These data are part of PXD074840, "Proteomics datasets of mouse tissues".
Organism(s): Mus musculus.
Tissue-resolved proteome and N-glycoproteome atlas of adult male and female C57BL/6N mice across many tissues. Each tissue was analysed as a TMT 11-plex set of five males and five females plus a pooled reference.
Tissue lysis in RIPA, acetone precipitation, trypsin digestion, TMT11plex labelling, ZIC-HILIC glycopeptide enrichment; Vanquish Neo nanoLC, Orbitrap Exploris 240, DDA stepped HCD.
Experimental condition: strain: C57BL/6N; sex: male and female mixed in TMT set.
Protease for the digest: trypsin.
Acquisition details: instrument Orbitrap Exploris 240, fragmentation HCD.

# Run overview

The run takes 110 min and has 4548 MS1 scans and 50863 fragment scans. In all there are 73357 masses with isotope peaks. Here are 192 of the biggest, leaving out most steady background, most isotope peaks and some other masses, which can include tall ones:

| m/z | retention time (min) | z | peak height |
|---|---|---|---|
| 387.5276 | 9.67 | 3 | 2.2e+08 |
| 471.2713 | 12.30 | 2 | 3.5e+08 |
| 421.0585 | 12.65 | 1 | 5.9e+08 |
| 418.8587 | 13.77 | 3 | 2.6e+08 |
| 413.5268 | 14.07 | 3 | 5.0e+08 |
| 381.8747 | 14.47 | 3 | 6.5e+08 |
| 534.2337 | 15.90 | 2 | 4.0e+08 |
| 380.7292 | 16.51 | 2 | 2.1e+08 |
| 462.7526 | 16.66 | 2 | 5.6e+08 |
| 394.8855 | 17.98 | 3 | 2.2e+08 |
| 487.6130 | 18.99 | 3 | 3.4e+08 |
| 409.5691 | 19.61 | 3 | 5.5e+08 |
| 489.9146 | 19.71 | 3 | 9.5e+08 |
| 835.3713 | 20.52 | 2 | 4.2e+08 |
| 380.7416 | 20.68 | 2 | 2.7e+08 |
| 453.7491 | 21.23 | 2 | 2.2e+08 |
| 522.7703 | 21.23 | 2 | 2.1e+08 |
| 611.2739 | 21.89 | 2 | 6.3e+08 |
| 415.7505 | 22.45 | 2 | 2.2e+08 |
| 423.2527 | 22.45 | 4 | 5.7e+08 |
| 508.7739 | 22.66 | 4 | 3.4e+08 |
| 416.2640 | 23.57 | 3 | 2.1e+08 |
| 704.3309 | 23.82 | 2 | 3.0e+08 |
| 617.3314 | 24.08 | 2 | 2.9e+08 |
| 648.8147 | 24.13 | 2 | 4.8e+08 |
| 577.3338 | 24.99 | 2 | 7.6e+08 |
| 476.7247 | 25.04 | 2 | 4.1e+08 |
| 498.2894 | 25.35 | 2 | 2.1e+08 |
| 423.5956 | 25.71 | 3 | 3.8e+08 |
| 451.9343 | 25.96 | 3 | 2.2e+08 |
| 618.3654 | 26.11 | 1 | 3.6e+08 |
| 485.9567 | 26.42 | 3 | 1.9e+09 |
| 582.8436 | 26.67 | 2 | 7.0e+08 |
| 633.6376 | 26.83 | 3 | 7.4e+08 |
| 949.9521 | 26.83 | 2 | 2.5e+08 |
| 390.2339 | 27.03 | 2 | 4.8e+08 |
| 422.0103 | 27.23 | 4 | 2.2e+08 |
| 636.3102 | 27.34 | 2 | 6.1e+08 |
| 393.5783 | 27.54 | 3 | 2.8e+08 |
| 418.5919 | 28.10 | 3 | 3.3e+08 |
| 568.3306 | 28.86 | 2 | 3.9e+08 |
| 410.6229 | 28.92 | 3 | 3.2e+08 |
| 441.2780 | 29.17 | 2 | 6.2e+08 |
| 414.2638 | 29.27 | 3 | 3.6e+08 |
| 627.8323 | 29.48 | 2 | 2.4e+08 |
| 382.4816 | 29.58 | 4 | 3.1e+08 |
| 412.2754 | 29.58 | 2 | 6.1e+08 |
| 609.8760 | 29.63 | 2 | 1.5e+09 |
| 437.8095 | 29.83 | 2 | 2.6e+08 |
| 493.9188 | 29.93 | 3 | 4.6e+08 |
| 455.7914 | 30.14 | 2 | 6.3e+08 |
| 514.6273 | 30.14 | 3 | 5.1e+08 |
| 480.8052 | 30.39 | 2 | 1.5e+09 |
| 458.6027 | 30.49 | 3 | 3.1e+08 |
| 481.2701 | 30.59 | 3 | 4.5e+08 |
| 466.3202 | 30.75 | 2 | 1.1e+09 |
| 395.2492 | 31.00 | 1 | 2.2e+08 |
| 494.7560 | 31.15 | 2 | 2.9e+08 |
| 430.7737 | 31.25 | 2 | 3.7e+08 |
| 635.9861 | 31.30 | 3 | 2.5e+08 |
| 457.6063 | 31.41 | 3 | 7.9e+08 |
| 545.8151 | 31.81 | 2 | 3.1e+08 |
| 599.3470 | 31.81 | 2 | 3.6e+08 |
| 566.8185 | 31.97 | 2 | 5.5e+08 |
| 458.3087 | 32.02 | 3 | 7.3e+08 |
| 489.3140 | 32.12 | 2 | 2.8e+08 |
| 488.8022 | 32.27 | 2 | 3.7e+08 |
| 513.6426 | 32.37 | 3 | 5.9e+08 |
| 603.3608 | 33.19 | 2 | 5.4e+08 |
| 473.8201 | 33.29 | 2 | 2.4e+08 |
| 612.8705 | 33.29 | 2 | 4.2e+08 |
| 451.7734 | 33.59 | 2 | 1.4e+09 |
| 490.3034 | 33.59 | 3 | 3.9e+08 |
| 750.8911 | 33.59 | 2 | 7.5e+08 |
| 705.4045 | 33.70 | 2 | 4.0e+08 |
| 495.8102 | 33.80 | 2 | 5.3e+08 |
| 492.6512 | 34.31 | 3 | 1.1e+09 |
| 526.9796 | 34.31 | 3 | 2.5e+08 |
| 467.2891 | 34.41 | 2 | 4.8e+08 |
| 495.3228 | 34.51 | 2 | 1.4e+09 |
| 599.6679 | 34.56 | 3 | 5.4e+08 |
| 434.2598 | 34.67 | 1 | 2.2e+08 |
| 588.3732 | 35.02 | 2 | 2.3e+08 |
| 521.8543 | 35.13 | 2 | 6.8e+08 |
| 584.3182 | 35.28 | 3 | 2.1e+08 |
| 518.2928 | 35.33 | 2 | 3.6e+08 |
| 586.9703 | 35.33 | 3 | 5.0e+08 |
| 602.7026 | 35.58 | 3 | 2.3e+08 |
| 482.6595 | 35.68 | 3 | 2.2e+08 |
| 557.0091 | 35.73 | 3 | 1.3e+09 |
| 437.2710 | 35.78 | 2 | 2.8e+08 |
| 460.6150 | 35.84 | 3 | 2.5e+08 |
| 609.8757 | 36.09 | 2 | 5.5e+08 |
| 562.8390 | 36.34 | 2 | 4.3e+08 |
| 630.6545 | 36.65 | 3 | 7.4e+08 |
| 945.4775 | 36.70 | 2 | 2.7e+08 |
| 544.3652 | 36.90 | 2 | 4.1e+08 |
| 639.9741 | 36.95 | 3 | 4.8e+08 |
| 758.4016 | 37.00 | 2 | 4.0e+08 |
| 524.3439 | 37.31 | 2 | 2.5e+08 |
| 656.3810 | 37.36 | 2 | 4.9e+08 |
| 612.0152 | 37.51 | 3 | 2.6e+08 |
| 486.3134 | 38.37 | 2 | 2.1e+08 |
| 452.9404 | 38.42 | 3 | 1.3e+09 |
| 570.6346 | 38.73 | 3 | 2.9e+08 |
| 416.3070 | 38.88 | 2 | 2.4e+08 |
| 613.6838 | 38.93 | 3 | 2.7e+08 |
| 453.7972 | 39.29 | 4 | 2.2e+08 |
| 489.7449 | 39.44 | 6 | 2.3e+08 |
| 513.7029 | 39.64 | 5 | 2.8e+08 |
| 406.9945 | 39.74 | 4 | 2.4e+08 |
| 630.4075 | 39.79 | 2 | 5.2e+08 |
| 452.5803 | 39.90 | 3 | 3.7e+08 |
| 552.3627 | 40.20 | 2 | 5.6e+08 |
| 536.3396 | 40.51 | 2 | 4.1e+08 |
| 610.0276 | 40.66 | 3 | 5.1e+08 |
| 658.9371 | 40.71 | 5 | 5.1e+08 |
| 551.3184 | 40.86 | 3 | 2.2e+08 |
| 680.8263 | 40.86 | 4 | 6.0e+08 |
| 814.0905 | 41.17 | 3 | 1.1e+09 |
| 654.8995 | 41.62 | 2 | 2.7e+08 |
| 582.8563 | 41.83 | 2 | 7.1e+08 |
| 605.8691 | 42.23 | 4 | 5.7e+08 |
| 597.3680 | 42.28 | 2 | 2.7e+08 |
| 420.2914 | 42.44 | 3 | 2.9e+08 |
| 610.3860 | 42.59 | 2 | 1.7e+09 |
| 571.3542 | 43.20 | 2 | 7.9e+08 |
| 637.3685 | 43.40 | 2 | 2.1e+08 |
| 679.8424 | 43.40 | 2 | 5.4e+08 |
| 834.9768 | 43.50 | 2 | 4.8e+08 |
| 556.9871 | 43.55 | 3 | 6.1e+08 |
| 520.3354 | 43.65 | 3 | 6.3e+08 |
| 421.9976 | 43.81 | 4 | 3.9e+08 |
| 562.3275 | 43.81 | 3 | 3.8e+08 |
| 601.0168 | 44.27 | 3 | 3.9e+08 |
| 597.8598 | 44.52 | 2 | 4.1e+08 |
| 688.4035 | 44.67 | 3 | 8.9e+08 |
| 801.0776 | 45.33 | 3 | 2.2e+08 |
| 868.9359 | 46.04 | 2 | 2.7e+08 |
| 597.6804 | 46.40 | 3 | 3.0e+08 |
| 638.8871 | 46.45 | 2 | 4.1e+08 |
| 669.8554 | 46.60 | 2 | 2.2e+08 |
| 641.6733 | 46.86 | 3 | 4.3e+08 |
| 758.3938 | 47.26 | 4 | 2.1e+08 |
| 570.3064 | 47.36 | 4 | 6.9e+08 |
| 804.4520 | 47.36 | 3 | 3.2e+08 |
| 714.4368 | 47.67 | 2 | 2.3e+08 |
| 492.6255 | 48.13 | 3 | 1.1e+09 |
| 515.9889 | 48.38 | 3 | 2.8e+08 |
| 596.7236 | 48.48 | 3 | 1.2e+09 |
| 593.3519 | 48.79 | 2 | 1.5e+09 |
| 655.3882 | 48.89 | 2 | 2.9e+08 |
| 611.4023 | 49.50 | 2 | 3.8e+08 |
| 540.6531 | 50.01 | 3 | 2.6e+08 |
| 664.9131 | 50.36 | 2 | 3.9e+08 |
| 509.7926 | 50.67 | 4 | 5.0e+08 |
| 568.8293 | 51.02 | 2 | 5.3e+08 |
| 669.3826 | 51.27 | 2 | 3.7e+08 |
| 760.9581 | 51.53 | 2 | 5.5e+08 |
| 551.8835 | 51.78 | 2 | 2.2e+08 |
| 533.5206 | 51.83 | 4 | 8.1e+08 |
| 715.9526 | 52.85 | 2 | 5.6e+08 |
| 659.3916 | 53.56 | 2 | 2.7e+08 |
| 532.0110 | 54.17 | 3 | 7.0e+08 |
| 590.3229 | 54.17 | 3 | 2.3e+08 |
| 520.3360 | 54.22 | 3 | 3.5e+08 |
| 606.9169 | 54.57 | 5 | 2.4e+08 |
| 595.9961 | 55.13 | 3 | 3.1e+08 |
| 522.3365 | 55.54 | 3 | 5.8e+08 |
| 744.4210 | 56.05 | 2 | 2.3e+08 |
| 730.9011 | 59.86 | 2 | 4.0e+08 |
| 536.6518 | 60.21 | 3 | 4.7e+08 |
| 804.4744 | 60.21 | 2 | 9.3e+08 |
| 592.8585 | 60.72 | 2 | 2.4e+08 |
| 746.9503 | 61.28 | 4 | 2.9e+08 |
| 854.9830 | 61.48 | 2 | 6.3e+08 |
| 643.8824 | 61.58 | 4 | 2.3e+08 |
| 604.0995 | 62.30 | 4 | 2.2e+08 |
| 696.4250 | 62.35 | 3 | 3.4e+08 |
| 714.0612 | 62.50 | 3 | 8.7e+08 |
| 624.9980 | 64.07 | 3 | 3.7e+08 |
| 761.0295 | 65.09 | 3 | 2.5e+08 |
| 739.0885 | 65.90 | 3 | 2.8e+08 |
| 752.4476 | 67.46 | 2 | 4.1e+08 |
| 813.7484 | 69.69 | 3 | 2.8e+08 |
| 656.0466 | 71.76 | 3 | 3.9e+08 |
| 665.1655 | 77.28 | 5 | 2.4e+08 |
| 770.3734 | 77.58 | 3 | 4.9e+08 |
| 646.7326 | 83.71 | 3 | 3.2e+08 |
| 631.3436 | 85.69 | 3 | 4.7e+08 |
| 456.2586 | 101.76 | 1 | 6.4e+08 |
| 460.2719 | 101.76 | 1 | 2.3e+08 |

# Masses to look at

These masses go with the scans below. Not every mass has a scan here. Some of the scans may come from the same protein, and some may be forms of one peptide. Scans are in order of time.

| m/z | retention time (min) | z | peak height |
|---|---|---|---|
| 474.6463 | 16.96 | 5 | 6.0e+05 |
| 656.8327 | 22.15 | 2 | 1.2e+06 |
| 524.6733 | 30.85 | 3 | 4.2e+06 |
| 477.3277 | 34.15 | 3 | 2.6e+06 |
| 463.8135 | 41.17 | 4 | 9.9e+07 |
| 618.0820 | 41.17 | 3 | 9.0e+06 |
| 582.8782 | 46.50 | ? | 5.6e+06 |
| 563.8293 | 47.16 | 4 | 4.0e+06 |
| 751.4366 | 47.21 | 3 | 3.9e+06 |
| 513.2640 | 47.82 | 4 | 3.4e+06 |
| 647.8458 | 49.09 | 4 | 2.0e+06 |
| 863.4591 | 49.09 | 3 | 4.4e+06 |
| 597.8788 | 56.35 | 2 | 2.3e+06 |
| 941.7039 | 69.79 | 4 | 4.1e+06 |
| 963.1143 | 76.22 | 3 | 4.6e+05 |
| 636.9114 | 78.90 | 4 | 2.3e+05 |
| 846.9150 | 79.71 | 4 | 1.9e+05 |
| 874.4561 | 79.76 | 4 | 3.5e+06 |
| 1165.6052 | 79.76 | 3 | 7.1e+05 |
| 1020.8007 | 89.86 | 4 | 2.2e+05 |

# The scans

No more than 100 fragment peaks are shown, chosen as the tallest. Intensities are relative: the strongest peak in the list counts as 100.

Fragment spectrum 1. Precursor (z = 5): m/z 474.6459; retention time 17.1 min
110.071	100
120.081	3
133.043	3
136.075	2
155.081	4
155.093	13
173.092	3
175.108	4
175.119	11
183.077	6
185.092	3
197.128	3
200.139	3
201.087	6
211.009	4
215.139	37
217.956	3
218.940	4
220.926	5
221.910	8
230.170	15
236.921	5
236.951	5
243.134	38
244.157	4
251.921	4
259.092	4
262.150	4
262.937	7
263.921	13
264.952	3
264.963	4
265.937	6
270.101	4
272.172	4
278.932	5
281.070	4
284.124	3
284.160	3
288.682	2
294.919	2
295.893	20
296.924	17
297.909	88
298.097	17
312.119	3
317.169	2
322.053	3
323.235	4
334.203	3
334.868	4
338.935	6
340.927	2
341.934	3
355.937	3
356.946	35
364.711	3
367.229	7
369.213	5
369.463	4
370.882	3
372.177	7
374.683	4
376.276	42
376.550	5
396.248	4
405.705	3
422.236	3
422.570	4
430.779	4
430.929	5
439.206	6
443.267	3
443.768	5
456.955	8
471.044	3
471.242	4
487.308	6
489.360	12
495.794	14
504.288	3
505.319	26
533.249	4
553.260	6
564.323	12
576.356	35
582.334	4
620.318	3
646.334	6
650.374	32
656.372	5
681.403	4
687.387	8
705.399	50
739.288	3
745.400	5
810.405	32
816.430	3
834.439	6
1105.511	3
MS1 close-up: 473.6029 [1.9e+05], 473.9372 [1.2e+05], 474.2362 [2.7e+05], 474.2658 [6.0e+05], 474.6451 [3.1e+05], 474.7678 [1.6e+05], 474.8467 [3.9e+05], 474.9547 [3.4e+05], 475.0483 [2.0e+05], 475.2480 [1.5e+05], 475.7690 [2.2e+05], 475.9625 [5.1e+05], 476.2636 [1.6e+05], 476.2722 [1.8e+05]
Top candidate: [+229.1629]-HHEDEIDHHSK[+229.1629]EIER, probability 0.99
Explained peaks:
mz,ion
110.071,immonium H
175.119,y1
230.170,tag ion
317.169,b3++
367.229,b1
374.683,b4++
376.550,y7+++
422.236,y8+++
422.570,y8+++ M+1
439.206,b5++
443.267,y5-H2O++
443.768,y5-NH3++
471.044,precursor-H2O^5
471.242,precursor-NH3^5
495.794,y6++
504.288,b2
553.260,b7++
564.323,y7++
1105.511,b7

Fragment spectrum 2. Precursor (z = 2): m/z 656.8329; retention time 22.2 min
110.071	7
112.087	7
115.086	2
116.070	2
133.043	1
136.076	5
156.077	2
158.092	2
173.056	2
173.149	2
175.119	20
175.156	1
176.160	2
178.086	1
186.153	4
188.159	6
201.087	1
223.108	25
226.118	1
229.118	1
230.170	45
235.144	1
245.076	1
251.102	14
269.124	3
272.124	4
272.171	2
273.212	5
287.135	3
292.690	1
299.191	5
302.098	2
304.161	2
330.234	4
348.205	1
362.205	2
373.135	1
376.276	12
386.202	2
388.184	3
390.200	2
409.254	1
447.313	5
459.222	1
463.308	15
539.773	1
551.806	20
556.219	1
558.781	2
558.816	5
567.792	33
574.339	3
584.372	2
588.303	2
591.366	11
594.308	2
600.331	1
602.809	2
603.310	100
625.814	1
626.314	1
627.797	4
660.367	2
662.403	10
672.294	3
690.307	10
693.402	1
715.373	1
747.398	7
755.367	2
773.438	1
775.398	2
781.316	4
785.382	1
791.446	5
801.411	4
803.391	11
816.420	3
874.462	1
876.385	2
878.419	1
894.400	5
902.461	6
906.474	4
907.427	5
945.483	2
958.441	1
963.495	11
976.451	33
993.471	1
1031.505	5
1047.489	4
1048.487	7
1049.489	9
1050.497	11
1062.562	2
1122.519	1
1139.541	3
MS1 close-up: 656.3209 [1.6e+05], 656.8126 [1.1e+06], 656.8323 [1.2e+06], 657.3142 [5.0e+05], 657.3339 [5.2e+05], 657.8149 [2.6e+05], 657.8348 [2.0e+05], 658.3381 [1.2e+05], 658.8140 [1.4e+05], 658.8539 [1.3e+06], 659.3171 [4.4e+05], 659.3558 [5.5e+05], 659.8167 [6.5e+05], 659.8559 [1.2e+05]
Top candidate: no confident match

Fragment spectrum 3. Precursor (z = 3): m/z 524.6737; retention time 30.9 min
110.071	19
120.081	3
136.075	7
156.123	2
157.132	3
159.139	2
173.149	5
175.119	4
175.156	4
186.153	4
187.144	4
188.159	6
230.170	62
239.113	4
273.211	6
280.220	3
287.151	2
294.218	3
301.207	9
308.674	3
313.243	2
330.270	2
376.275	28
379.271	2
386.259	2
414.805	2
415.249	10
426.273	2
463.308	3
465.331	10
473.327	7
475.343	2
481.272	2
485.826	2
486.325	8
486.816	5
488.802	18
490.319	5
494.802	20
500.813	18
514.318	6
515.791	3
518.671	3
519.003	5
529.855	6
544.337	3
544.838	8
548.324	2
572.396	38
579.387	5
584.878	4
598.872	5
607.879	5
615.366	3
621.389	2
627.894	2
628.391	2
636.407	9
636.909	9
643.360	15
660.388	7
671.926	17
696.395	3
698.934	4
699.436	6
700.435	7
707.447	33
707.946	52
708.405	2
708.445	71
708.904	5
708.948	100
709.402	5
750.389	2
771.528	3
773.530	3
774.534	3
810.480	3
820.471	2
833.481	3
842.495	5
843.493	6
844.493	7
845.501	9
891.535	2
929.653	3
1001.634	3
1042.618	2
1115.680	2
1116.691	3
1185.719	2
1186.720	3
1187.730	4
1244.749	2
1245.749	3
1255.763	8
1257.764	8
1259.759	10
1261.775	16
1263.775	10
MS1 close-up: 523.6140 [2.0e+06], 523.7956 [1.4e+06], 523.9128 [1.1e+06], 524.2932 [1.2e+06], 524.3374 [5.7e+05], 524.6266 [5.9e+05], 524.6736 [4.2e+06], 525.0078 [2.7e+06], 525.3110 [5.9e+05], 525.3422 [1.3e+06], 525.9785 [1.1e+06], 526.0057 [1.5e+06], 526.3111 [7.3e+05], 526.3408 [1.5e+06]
Top candidate: [+229.1629]-ANVEK[+229.1629]PVK[+229.1629], probability 0.99
Explained peaks:
mz,ion
230.170,tag ion
273.211,a1
301.207,b1
376.275,y1
415.249,b2
465.331,y4++
475.343,y2
486.325,a3
500.813,b5++
514.318,b3
518.671,precursor-H2O+++
519.003,precursor-NH3+++
529.855,y5++
572.396,y3
579.387,y6++
598.872,b7++
615.366,a4
627.894,y7-NH3++
628.391,y7-NH3++ M+1
636.407,y7++
636.909,y7++ M+1
643.360,b4
929.653,y4

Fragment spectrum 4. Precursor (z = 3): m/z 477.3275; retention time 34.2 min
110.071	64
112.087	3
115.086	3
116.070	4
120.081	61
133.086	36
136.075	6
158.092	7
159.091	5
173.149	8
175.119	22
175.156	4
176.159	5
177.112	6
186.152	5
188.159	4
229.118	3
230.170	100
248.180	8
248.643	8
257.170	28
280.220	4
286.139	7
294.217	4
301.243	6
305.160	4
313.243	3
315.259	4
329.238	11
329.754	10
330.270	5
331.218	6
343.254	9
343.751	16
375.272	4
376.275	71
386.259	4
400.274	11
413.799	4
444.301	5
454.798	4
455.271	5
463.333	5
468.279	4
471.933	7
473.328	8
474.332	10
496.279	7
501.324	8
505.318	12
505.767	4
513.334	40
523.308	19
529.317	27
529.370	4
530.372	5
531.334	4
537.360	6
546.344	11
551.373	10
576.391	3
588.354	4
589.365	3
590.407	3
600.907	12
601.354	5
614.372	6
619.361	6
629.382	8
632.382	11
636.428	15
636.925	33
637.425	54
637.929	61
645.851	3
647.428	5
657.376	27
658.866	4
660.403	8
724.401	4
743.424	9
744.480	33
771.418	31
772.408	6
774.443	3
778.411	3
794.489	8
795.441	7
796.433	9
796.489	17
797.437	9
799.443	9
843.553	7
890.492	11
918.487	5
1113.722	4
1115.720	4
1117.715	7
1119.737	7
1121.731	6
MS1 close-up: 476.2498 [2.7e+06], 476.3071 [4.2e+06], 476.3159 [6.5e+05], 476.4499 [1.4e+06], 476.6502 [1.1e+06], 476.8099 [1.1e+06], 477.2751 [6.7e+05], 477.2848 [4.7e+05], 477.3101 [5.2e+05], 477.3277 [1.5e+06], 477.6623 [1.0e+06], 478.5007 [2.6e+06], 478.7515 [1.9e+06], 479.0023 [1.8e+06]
Top candidate: [+229.1629]-VK[+229.1629]PGLTK[+229.1629], probability 0.80; or [+229.1629]-VK[+229.1629]PSALK[+229.1629], probability 0.05
More than one sequence is compatible with the scan.
Explained peaks (first sequence):
mz,ion
230.170,tag ion
301.243,a1
329.238,b1
343.751,b2++
376.275,y1
551.373,y6++
590.407,y3
647.428,y4
744.480,y5

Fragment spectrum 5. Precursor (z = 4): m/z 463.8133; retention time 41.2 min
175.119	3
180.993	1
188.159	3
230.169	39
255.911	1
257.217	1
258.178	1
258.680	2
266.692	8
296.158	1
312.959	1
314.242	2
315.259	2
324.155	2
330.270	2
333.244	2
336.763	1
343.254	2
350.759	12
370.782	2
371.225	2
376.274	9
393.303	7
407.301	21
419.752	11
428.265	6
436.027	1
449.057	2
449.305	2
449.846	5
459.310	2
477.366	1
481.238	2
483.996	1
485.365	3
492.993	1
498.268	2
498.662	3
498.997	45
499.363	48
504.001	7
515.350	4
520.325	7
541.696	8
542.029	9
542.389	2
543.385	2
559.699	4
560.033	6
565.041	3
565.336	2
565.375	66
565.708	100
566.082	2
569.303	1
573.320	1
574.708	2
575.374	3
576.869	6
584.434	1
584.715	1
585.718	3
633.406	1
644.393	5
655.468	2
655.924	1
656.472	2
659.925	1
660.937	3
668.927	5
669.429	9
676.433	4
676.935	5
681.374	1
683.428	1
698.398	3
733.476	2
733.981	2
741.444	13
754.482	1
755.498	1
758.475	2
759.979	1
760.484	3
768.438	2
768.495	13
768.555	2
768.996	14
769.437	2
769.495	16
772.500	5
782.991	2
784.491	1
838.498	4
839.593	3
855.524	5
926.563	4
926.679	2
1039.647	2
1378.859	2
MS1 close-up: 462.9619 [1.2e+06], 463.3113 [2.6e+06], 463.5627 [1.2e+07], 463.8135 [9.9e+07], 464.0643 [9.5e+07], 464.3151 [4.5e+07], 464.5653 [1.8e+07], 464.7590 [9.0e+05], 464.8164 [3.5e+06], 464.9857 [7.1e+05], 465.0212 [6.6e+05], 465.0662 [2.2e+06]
Top candidate: [+229.1629]-IK[+229.1629]IIAPPERK[+229.1629], probability 0.99
Explained peaks:
mz,ion
230.169,tag ion
258.178,y2-NH3++
266.692,y2++
315.259,a1
324.155,internal-PPE
343.254,b1
350.759,b2++
371.225,y4-NH3++
376.274,y1
407.301,b3++
419.752,y5-NH3++
428.265,y5++
459.310,precursor-H2O++++
492.993,b9+++
499.363,b5++
504.001,y9+++
515.350,y2-NH3
520.325,y7++
576.869,y8++
584.434,internal-K[+229.1629]II
644.393,y3-NH3
655.468,internal-K[+229.1629]IIA
660.937,b8++
741.444,y4-NH3
755.498,y9++
758.475,y4
838.498,y5-NH3
855.524,y5
926.563,y6
926.679,b4
1039.647,y7

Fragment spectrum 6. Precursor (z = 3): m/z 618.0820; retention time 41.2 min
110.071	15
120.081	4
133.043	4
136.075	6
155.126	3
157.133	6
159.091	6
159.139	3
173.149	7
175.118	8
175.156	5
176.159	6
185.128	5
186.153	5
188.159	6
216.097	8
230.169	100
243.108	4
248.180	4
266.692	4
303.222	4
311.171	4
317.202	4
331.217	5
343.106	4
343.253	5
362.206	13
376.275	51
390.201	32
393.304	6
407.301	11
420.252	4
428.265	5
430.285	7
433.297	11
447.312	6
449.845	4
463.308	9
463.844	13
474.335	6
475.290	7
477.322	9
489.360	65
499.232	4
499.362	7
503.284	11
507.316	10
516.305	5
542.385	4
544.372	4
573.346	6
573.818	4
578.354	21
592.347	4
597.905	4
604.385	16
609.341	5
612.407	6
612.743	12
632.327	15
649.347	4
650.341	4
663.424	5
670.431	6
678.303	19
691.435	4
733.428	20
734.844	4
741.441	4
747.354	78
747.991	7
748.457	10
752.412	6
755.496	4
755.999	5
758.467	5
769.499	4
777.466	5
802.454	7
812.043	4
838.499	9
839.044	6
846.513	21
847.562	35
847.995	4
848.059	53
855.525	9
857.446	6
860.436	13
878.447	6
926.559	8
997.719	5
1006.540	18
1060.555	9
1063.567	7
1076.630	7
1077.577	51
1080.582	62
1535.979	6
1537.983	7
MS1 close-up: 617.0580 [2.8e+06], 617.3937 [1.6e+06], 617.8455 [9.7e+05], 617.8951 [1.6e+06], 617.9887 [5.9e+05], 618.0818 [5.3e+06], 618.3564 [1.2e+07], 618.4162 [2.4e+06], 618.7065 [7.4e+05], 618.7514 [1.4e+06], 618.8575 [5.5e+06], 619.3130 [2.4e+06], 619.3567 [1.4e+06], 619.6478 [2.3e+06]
The same neutral mass as scan 5, in a different charge state and at about the same time. The peaks in common include scan 5's b5++, y1, y2++, y4, y5, y5++, y6 and y9++.
Top candidate: [+229.1629]-IK[+229.1629]IIAPPERK[+229.1629], probability 0.90
Explained peaks:
mz,ion
230.169,tag ion
266.692,y2++
343.253,b1
376.275,y1
407.301,b3++
428.265,y5++
463.844,b4++
499.362,b5++
612.407,precursor-NH3+++
612.743,precursor-NH3+++ M+1
741.441,y4-NH3
755.496,y9++
755.999,y9++ M+1
758.467,y4
838.499,y5-NH3
855.525,y5
926.559,y6
997.719,b5

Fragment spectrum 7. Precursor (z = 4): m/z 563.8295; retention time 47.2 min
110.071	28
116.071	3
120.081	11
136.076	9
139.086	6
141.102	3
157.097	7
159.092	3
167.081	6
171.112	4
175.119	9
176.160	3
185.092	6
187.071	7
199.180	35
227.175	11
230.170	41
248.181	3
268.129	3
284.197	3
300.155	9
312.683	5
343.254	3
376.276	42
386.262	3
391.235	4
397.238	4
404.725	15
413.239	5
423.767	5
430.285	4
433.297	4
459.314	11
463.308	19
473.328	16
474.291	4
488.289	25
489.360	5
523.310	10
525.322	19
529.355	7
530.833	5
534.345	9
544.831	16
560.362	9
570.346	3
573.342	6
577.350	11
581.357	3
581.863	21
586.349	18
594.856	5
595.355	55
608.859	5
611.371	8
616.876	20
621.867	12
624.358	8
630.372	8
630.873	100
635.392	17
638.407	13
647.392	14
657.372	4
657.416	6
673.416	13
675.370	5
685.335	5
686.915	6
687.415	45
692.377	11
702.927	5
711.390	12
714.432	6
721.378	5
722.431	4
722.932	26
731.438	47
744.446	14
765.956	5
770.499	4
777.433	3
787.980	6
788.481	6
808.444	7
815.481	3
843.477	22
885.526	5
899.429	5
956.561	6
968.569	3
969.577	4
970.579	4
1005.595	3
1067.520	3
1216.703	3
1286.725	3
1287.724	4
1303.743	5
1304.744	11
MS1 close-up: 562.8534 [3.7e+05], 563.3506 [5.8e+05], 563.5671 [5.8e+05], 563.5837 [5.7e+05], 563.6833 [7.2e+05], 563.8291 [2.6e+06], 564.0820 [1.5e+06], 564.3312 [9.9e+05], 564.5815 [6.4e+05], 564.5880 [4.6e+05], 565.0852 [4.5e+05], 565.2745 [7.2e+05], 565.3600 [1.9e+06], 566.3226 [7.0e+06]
Top candidate: [+229.1629]-MQK[+229.1629]EITALAPSTM[+15.9949]K[+229.1629], probability 0.99
Explained peaks:
mz,ion
230.170,tag ion
312.683,y3++
376.276,y1
404.725,y5++
423.767,b3++
459.314,y2-CH4SO
488.289,b4++
523.310,y2
544.831,b5++
560.362,y3-CH4SO
586.349,b6-H2O++
595.355,b6++
621.867,b7-H2O++
624.358,y3
630.873,b7++
647.392,y4-CH4SO
687.415,b8++
711.390,y4
722.932,b9++
744.446,y5-CH4SO
808.444,y5
815.481,y6-CH4SO

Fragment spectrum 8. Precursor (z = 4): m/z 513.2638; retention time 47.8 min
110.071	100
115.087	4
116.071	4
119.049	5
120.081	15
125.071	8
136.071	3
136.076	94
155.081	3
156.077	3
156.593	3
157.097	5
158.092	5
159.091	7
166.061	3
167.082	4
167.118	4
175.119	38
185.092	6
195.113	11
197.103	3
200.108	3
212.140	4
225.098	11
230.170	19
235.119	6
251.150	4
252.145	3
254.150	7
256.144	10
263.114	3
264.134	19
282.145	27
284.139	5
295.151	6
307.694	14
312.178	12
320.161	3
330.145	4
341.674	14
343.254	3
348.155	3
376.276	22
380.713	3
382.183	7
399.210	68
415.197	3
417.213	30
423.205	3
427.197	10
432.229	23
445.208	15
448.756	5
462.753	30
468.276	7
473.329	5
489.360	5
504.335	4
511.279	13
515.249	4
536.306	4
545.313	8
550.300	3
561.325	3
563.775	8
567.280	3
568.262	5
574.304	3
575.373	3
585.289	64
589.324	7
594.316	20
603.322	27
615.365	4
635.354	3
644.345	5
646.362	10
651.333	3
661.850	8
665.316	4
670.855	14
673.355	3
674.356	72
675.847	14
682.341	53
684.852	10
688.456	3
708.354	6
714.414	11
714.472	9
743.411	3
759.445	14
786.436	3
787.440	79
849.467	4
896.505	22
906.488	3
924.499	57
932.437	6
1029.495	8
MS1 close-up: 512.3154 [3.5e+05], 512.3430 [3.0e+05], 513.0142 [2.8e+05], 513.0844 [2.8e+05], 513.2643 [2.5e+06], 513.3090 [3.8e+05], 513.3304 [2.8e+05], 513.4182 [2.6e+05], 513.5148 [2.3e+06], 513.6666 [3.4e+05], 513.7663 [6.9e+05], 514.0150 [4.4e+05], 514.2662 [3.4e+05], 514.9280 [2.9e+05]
Top candidate: not identified

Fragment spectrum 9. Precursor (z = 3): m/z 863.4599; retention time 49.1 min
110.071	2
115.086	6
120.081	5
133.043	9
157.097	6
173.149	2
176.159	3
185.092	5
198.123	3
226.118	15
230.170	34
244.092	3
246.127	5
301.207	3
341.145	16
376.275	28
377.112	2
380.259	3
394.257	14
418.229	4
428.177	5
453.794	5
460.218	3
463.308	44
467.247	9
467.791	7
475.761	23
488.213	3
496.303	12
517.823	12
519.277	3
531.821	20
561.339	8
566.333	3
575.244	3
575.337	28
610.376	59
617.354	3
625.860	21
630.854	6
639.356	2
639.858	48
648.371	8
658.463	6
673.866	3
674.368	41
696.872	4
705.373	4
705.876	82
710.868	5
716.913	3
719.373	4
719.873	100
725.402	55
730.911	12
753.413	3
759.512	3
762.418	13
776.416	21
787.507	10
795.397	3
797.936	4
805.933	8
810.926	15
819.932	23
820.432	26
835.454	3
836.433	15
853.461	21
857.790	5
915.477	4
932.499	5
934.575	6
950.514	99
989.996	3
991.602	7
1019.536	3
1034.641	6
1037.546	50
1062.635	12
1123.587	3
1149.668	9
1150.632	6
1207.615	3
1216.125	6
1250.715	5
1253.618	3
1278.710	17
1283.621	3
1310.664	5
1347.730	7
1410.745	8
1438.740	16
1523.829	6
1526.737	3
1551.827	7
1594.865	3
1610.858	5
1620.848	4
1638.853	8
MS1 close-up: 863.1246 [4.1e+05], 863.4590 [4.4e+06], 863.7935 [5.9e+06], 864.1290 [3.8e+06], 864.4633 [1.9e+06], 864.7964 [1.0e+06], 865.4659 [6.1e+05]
Top candidate: [+229.1629]-AK[+229.1629]EFGASEC[+57.0215]ISPQDFSK[+229.1629], probability 0.99
Explained peaks:
mz,ion
120.081,immonium F
133.043,immonium C(cam)
157.097,internal-SP-CO
185.092,internal-SP
198.123,internal-PQ-CO
226.118,internal-PQ
230.170,tag ion
244.092,internal-QD
301.207,b1
341.145,internal-PQD
376.275,y1
377.112,internal-SEC[+57.0215]
394.257,b3++
418.229,y5-H2O++
428.177,internal-SPQD
463.308,y2
467.247,y6-NH3++
467.791,b4++
475.761,y6++
488.213,internal-PQDF
496.303,b5++
519.277,y7++
531.821,b6++
566.333,b7-H2O++
575.244,internal-PQDFS
575.337,b7++
610.376,y3
630.854,b8-H2O++
639.858,b8++
658.463,b2
710.868,b9-H2O++
719.873,b9++
725.402,y4
759.512,a3
776.416,b10++
787.507,b3
810.926,b11-H2O++
819.932,b11++
820.432,b11++ M+1
835.454,y5-H2O
836.433,y5-NH3
853.461,y5
857.790,precursor-NH3+++
934.575,b4
950.514,y6
989.996,b14++
991.602,b5
1019.536,y7-H2O
1034.641,a6
1037.546,y7
1062.635,b6
1149.668,b7
1150.632,y8
1250.715,a8
1278.710,b8
1310.664,y9
1410.745,a9
1438.740,b9
1523.829,a10
1526.737,y11
1551.827,b10
1610.858,a11
1620.848,b11-H2O
1638.853,b11

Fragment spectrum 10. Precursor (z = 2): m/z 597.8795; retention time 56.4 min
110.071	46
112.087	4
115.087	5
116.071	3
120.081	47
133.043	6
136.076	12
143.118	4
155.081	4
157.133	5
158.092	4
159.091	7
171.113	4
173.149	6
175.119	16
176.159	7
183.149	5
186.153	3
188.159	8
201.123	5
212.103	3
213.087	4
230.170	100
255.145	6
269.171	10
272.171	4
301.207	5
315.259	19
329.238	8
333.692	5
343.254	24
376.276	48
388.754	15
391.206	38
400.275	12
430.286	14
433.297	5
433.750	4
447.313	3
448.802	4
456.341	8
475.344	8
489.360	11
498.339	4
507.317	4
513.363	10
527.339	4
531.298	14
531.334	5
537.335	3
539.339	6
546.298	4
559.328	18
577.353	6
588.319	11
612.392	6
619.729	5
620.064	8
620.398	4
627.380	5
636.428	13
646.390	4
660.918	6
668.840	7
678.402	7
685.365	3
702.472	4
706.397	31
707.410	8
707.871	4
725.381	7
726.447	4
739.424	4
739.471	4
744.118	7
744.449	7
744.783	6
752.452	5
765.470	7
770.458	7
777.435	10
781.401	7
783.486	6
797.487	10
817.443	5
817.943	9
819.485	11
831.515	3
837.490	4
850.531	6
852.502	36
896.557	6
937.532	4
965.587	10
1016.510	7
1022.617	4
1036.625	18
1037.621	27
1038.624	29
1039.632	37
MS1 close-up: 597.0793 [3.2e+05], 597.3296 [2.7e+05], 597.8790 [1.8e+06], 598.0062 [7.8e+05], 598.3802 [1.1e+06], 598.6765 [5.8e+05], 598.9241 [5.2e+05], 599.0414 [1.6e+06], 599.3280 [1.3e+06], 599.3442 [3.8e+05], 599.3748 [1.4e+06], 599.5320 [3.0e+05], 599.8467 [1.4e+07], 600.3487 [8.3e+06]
Top candidate: [+229.1629]-LLHSLGLGR, probability 0.90
Explained peaks:
mz,ion
110.071,immonium H
112.087,immonium R-NH3
158.092,y1-NH3
175.119,y1
230.170,tag ion
315.259,a1
343.254,b1
456.341,b2
739.424,y7
850.531,b6
852.502,y8

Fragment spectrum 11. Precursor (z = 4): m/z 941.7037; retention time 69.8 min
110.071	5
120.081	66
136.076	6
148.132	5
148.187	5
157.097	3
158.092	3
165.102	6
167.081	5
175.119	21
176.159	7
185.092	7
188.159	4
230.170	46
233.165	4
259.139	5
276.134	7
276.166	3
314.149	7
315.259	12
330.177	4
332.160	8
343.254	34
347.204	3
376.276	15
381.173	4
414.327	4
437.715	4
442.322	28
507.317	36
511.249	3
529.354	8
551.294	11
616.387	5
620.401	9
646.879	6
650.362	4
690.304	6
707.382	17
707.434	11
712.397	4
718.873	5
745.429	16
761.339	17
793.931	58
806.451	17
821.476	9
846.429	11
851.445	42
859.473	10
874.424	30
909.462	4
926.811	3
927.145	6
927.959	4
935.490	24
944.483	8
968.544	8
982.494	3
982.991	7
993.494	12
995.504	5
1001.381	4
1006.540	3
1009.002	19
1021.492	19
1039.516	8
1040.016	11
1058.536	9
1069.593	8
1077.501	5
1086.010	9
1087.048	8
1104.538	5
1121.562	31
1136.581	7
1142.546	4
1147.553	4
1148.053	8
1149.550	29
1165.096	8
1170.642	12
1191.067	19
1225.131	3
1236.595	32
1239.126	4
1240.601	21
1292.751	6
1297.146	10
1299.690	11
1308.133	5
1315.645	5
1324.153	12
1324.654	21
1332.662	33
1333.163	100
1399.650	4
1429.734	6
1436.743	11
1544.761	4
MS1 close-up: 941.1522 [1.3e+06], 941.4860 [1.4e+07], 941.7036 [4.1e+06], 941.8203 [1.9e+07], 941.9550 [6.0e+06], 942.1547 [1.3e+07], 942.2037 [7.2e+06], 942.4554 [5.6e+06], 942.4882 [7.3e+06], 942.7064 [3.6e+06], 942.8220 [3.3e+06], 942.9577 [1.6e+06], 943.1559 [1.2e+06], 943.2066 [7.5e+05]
Top candidate: FRC[+57.0215]PEALFQPSFLGMESC[+57.0215]GIHETTFNSIMK[+229.1629], probability 0.99
Explained peaks:
mz,ion
110.071,immonium H
120.081,immonium F
230.170,tag ion
314.149,internal-PSF-H2O
332.160,internal-PSF
376.276,y1
381.173,b6++
437.715,b7++
507.317,y2
511.249,b8++
620.401,y3
690.304,b5
707.434,y4
718.873,y10++
761.339,b6
821.476,y5
846.429,a7
874.424,b7
968.544,y6
993.494,a8
1021.492,b8
1069.593,y7
1077.501,y17-NH3++
1086.010,y17++
1121.562,a9
1142.546,y18++
1149.550,b9
1170.642,y8
1299.690,y9
1308.133,y21++
1436.743,y10

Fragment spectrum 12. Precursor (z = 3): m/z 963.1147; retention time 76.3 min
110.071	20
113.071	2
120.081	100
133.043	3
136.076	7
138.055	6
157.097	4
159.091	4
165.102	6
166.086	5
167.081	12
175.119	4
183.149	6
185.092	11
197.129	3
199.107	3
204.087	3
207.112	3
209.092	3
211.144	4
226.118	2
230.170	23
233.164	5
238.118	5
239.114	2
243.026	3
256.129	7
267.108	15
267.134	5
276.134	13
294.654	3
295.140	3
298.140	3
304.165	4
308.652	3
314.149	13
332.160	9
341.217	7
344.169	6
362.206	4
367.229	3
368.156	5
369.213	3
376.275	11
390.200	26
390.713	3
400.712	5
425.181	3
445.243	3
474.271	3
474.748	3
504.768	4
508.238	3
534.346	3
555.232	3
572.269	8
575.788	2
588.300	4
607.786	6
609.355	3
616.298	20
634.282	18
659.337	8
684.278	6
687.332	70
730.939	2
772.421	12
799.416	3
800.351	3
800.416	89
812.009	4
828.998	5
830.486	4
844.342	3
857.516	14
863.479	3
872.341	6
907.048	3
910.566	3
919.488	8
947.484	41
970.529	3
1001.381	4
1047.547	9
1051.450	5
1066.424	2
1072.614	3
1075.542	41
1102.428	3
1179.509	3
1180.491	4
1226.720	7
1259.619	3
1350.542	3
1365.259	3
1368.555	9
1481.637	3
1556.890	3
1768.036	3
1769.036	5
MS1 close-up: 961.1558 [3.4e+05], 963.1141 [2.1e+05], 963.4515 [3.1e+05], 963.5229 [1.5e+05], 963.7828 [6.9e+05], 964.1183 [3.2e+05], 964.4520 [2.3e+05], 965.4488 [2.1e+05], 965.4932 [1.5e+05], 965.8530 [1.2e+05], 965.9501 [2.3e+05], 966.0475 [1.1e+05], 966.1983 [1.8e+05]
Top candidate: [+229.1629]-C[+57.0215]PEALFQPSFLGMESC[+57.0215]GIHETTF, probability 0.99
Explained peaks:
mz,ion
110.071,immonium H
120.081,immonium F
133.043,immonium C(cam)
157.097,internal-PS-CO
166.086,y1
167.081,internal-PS-H2O
185.092,internal-PS
226.118,internal-QP
230.170,tag ion
239.114,internal-HE-CO
267.108,internal-HE
267.134,y2
276.134,internal-FQ
298.140,internal-PEA
314.149,internal-PSF-H2O
332.160,internal-PSF
362.206,a1
368.156,internal-HET
390.200,b1
445.243,internal-PSFL
588.300,a3
616.298,b3
634.282,y5
659.337,a4
687.332,b4
772.421,a5
800.416,b5
919.488,a6
947.484,b6
1047.547,a7
1051.450,y9
1075.542,b7
1180.491,y10
1259.619,b9
1350.542,y12-H2O
1368.555,y12
1481.637,y13

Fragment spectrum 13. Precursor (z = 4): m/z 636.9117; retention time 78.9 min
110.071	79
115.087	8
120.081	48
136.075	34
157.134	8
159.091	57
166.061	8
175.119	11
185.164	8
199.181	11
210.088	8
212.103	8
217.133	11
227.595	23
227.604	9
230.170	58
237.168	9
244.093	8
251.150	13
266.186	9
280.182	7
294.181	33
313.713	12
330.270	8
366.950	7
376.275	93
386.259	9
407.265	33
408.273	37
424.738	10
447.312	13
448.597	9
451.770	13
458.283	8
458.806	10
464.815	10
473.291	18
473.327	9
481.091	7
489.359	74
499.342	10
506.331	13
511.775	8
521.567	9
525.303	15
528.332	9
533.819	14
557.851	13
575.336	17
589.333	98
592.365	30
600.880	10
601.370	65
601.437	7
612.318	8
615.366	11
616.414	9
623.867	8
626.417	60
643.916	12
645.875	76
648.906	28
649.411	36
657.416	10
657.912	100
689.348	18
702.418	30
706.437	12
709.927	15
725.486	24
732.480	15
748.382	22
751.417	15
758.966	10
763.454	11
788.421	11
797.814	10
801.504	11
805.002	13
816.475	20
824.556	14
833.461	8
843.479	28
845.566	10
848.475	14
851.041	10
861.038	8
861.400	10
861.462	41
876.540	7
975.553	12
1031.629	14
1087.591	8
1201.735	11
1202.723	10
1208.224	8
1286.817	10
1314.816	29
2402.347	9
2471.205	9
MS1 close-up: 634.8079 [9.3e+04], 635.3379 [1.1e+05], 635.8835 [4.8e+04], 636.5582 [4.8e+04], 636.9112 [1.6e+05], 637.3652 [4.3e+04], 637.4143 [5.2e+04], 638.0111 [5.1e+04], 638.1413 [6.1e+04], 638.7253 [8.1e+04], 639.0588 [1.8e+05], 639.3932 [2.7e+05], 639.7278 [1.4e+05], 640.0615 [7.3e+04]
Top candidate: [+229.1629]-K[+229.1629]LDLWSLPPVLVVHLK[+229.1629], probability 0.99
Explained peaks:
mz,ion
110.071,immonium H
159.091,immonium W
230.170,tag ion
294.181,internal-PPV
313.713,y3++
376.275,y1
407.265,internal-LPPV
408.273,b3++
464.815,b4++
489.359,y2
506.331,internal-PPVLV
557.851,b5++
592.365,b6-H2O++
601.370,b6++
626.417,y3
648.906,b7-H2O++
649.411,b7-H2O++ M+1
657.912,b7++
706.437,b8++
725.486,y4
824.556,y5
861.038,b11++
1201.735,b6
1286.817,a7
1314.816,b7

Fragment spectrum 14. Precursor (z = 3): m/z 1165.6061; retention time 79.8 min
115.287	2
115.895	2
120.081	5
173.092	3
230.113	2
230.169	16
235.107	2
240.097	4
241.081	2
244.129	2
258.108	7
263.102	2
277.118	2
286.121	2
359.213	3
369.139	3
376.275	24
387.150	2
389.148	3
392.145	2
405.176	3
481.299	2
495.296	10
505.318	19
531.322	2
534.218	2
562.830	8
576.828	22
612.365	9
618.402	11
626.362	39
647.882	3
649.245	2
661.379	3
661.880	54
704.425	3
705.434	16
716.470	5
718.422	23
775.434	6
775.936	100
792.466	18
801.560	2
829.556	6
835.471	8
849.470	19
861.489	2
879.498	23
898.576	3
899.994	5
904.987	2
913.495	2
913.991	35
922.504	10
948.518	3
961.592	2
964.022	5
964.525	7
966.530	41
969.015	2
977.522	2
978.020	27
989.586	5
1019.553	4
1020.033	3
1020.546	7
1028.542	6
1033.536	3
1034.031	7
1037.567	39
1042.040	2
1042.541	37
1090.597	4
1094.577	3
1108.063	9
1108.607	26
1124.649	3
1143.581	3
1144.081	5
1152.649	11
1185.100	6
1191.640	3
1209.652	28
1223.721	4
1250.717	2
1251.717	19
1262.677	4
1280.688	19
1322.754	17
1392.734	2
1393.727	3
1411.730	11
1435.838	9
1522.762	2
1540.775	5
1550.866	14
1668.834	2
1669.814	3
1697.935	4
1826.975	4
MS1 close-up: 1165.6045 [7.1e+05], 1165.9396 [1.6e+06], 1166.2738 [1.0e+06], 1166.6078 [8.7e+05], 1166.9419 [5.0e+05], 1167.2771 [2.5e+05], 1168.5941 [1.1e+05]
Top candidate: [+229.1629]-EK[+229.1629]LC[+57.0215]YVALDFEQEMATAASSSSLEK[+229.1629], probability 0.99
Explained peaks:
mz,ion
120.081,immonium F
173.092,internal-AT
230.113,internal-AAS
230.169,tag ion
235.107,internal-DF-CO
240.097,internal-EQ-H2O
244.129,internal-ATA
258.108,internal-EQ
263.102,internal-DF
277.118,internal-FE
359.213,b1
369.139,internal-EQE-H2O
376.275,y1
387.150,internal-EQE
389.148,internal-QEM
392.145,internal-DFE
405.176,internal-FEQ
495.296,b4++
505.318,y2
534.218,internal-FEQE
576.828,b5++
618.402,y3
626.362,b6++
661.880,b7++
705.434,y4
716.470,b2
718.422,b8++
775.434,y5-NH3
775.936,b9++
792.466,y5
801.560,a3
829.556,b3
849.470,b10++
861.489,y6-H2O
879.498,y6
904.987,b11-H2O++
913.991,b11++
948.518,y7-H2O
961.592,a4
966.530,y7
969.015,b12-H2O++
978.020,b12++
989.586,b4
1019.553,y8-H2O
1020.546,y8-NH3
1033.536,b13-H2O++
1034.031,b13-NH3++
1037.567,y8
1042.541,b13++
1090.597,y9-H2O
1108.063,b14++
1108.607,y9
1124.649,a5
1143.581,b15++
1144.081,b15++ M+1
1152.649,b5
1185.100,b16-H2O++
1191.640,y10-H2O
1209.652,y10
1223.721,a6
1251.717,b6
1262.677,y11-H2O
1280.688,y11
1322.754,b7
1393.727,y12-H2O
1411.730,y12
1435.838,b8
1522.762,y13-H2O
1540.775,y13
1550.866,b9
1668.834,y14
1697.935,b10
1826.975,b11

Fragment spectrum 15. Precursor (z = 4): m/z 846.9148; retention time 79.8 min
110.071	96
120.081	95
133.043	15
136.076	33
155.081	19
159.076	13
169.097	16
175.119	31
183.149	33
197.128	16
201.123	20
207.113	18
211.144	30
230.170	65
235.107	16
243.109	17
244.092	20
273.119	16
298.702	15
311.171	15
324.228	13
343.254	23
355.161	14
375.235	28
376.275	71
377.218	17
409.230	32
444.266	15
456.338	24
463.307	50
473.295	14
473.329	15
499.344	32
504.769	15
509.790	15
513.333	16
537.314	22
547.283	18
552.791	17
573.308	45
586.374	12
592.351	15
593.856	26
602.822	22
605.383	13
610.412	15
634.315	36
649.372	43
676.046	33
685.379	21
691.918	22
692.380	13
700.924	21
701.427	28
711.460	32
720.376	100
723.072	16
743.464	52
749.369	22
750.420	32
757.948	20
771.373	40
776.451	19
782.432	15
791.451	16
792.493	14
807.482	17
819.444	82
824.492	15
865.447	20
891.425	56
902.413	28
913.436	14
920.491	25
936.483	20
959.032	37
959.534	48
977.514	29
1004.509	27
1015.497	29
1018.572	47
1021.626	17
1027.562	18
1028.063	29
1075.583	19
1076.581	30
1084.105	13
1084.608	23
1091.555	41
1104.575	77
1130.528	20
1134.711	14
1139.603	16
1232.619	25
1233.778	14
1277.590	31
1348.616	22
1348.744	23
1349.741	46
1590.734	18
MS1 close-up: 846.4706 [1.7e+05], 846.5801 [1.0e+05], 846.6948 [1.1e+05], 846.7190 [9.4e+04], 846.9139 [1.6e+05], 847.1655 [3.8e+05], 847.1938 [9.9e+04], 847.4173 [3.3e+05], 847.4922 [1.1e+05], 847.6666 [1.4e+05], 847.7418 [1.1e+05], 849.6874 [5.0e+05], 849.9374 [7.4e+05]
Top candidate: [+229.1629]-VDEFVTGNLSFDQINQAFDLMHSGDSIR, probability 0.99
Explained peaks:
mz,ion
110.071,immonium H
120.081,immonium F
175.119,y1
230.170,tag ion
273.119,internal-TGN
375.235,y3
444.266,b2
547.283,y5
573.308,b3
634.315,y6
692.380,a4
720.376,b4
771.373,y7
791.451,a5
819.444,b5
902.413,y8
920.491,b6
977.514,b7
1015.497,y9
1091.555,b8
1130.528,y10
1277.590,y11
1590.734,y14
Probably mixed in: [+229.1629]-VVAPFMSNIPLLLYPQDHPR, charge 3, m/z 846.14; its peaks: y3 409.230, b3 499.344, b5 743.464, y6 749.369, b8 1075.583, y11 1348.744

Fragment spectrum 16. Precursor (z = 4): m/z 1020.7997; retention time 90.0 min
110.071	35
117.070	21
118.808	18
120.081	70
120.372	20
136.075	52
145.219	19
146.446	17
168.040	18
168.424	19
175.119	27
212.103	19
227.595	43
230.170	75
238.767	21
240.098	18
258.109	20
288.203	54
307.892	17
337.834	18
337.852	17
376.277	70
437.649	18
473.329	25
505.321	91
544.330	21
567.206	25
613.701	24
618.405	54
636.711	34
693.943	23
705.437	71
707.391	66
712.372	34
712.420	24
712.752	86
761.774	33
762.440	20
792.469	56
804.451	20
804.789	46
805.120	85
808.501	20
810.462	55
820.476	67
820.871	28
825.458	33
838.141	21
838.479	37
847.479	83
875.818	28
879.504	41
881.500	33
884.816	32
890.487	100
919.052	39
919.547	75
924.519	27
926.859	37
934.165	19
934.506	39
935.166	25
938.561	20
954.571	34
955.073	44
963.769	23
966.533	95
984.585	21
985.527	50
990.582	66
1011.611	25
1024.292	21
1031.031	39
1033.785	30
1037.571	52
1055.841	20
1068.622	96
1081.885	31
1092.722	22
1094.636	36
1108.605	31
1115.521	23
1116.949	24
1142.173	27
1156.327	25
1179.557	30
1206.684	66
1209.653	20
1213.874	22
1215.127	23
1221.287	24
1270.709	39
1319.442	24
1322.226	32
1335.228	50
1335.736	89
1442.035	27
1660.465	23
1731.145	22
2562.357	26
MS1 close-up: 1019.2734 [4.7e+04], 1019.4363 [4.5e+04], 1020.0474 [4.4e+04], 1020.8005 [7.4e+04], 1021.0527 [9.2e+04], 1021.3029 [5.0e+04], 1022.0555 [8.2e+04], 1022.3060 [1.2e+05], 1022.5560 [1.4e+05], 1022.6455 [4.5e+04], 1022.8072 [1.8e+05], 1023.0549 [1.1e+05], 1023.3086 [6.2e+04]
Compared with scan 14, this peptide measures about 585.37 Da heavier. Recurring here: scan 14's y3, y4, y5, y6, y7, y8, y9 and y10. Moved by the same mass, divided by the ion's charge: scan 14's b6++ to 919.052 (b9++ here), b7++ to 954.571 (b10++ here), b9++ to 1068.622 (b12++ here), b11++ to 1206.684 (b14++ here), b12++ to 1270.709 (b15++ here).
Top candidate: [+229.1629]-DIK[+229.1629]EK[+229.1629]LC[+57.0215]YVALDFEQEMATAASSSSLEK[+229.1629], probability 0.99
Explained peaks:
mz,ion
120.081,immonium F
136.075,immonium Y
230.170,tag ion
376.277,y1
505.321,y2
618.405,y3
636.711,b10+++
705.437,y4
712.752,b12+++
761.774,b13+++
792.469,y5
804.789,b14+++
805.120,b14+++ M+1
847.479,b15+++
879.504,y6
890.487,b16+++
919.052,b9++
919.547,b9++ M+1
934.165,b17+++
934.506,b17+++ M+1
954.571,b10++
955.073,b10++ M+1
966.533,y7
1037.571,y8
1068.622,b12++
1108.605,y9
1206.684,b14++
1209.653,y10
1270.709,b15++
1335.228,b16++
1335.736,b16++ M+1

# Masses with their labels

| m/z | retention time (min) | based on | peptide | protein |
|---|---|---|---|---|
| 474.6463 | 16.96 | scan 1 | [+229.1629]-HHEDEIDHHSK[+229.1629]EIER | Atp5if1 |
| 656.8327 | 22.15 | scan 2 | unknown | - |
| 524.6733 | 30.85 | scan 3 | [+229.1629]-ANVEK[+229.1629]PVK[+229.1629] | Gorasp2 (or a close relative) |
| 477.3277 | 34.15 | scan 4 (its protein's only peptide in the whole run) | [+229.1629]-VK[+229.1629]PGLTK[+229.1629] (uncertain) | Cobl, if the peptide is right (rests on one peptide) |
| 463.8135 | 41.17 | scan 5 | [+229.1629]-IK[+229.1629]IIAPPERK[+229.1629] | Actg1 (or a close relative) |
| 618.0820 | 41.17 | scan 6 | [+229.1629]-IK[+229.1629]IIAPPERK[+229.1629] | Actg1 (or a close relative) |
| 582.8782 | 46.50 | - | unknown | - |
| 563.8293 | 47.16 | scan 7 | [+229.1629]-MQK[+229.1629]EITALAPSTM[+15.9949]K[+229.1629] | Actg1 (or a close relative) |
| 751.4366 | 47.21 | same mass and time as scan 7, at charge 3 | [+229.1629]-MQK[+229.1629]EITALAPSTM[+15.9949]K[+229.1629] | Actg1 (or a close relative) |
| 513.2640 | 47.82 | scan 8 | unknown | - |
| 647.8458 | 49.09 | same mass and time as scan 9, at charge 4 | [+229.1629]-AK[+229.1629]EFGASEC[+57.0215]ISPQDFSK[+229.1629] | Adh5 |
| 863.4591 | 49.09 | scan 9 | [+229.1629]-AK[+229.1629]EFGASEC[+57.0215]ISPQDFSK[+229.1629] | Adh5 |
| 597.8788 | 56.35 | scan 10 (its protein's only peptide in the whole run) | [+229.1629]-LLHSLGLGR | Slc39a5 (rests on one peptide) |
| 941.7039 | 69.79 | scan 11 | FRC[+57.0215]PEALFQPSFLGMESC[+57.0215]GIHETTFNSIMK[+229.1629] | Actg1 (or a close relative) |
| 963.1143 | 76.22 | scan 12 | [+229.1629]-C[+57.0215]PEALFQPSFLGMESC[+57.0215]GIHETTF | Actg1 (or a close relative) |
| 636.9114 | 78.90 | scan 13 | [+229.1629]-K[+229.1629]LDLWSLPPVLVVHLK[+229.1629] | Usp15 |
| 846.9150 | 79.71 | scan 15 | [+229.1629]-VDEFVTGNLSFDQINQAFDLMHSGDSIR | Adh5 |
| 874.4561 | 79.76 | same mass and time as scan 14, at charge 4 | [+229.1629]-EK[+229.1629]LC[+57.0215]YVALDFEQEMATAASSSSLEK[+229.1629] | Actg1 (or a close relative) |
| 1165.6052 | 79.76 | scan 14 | [+229.1629]-EK[+229.1629]LC[+57.0215]YVALDFEQEMATAASSSSLEK[+229.1629] | Actg1 (or a close relative) |
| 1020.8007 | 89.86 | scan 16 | [+229.1629]-DIK[+229.1629]EK[+229.1629]LC[+57.0215]YVALDFEQEMATAASSSSLEK[+229.1629] | Actg1 (or a close relative) |

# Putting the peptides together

- Scans 5, 6, 7, 11, 12, 14 and 16: 6 peptides of Actin, cytoplasmic 2 (Actg1, P63260). These scans cover residues 211-238, 255-284 and 313-336 of its 375 residues. Each could also come from a close relative.
- Scans 9 and 15: 2 peptides of Alcohol dehydrogenase class-3 (Adh5, P28474). These scans cover residues 232-248 and 342-369 of its 374 residues.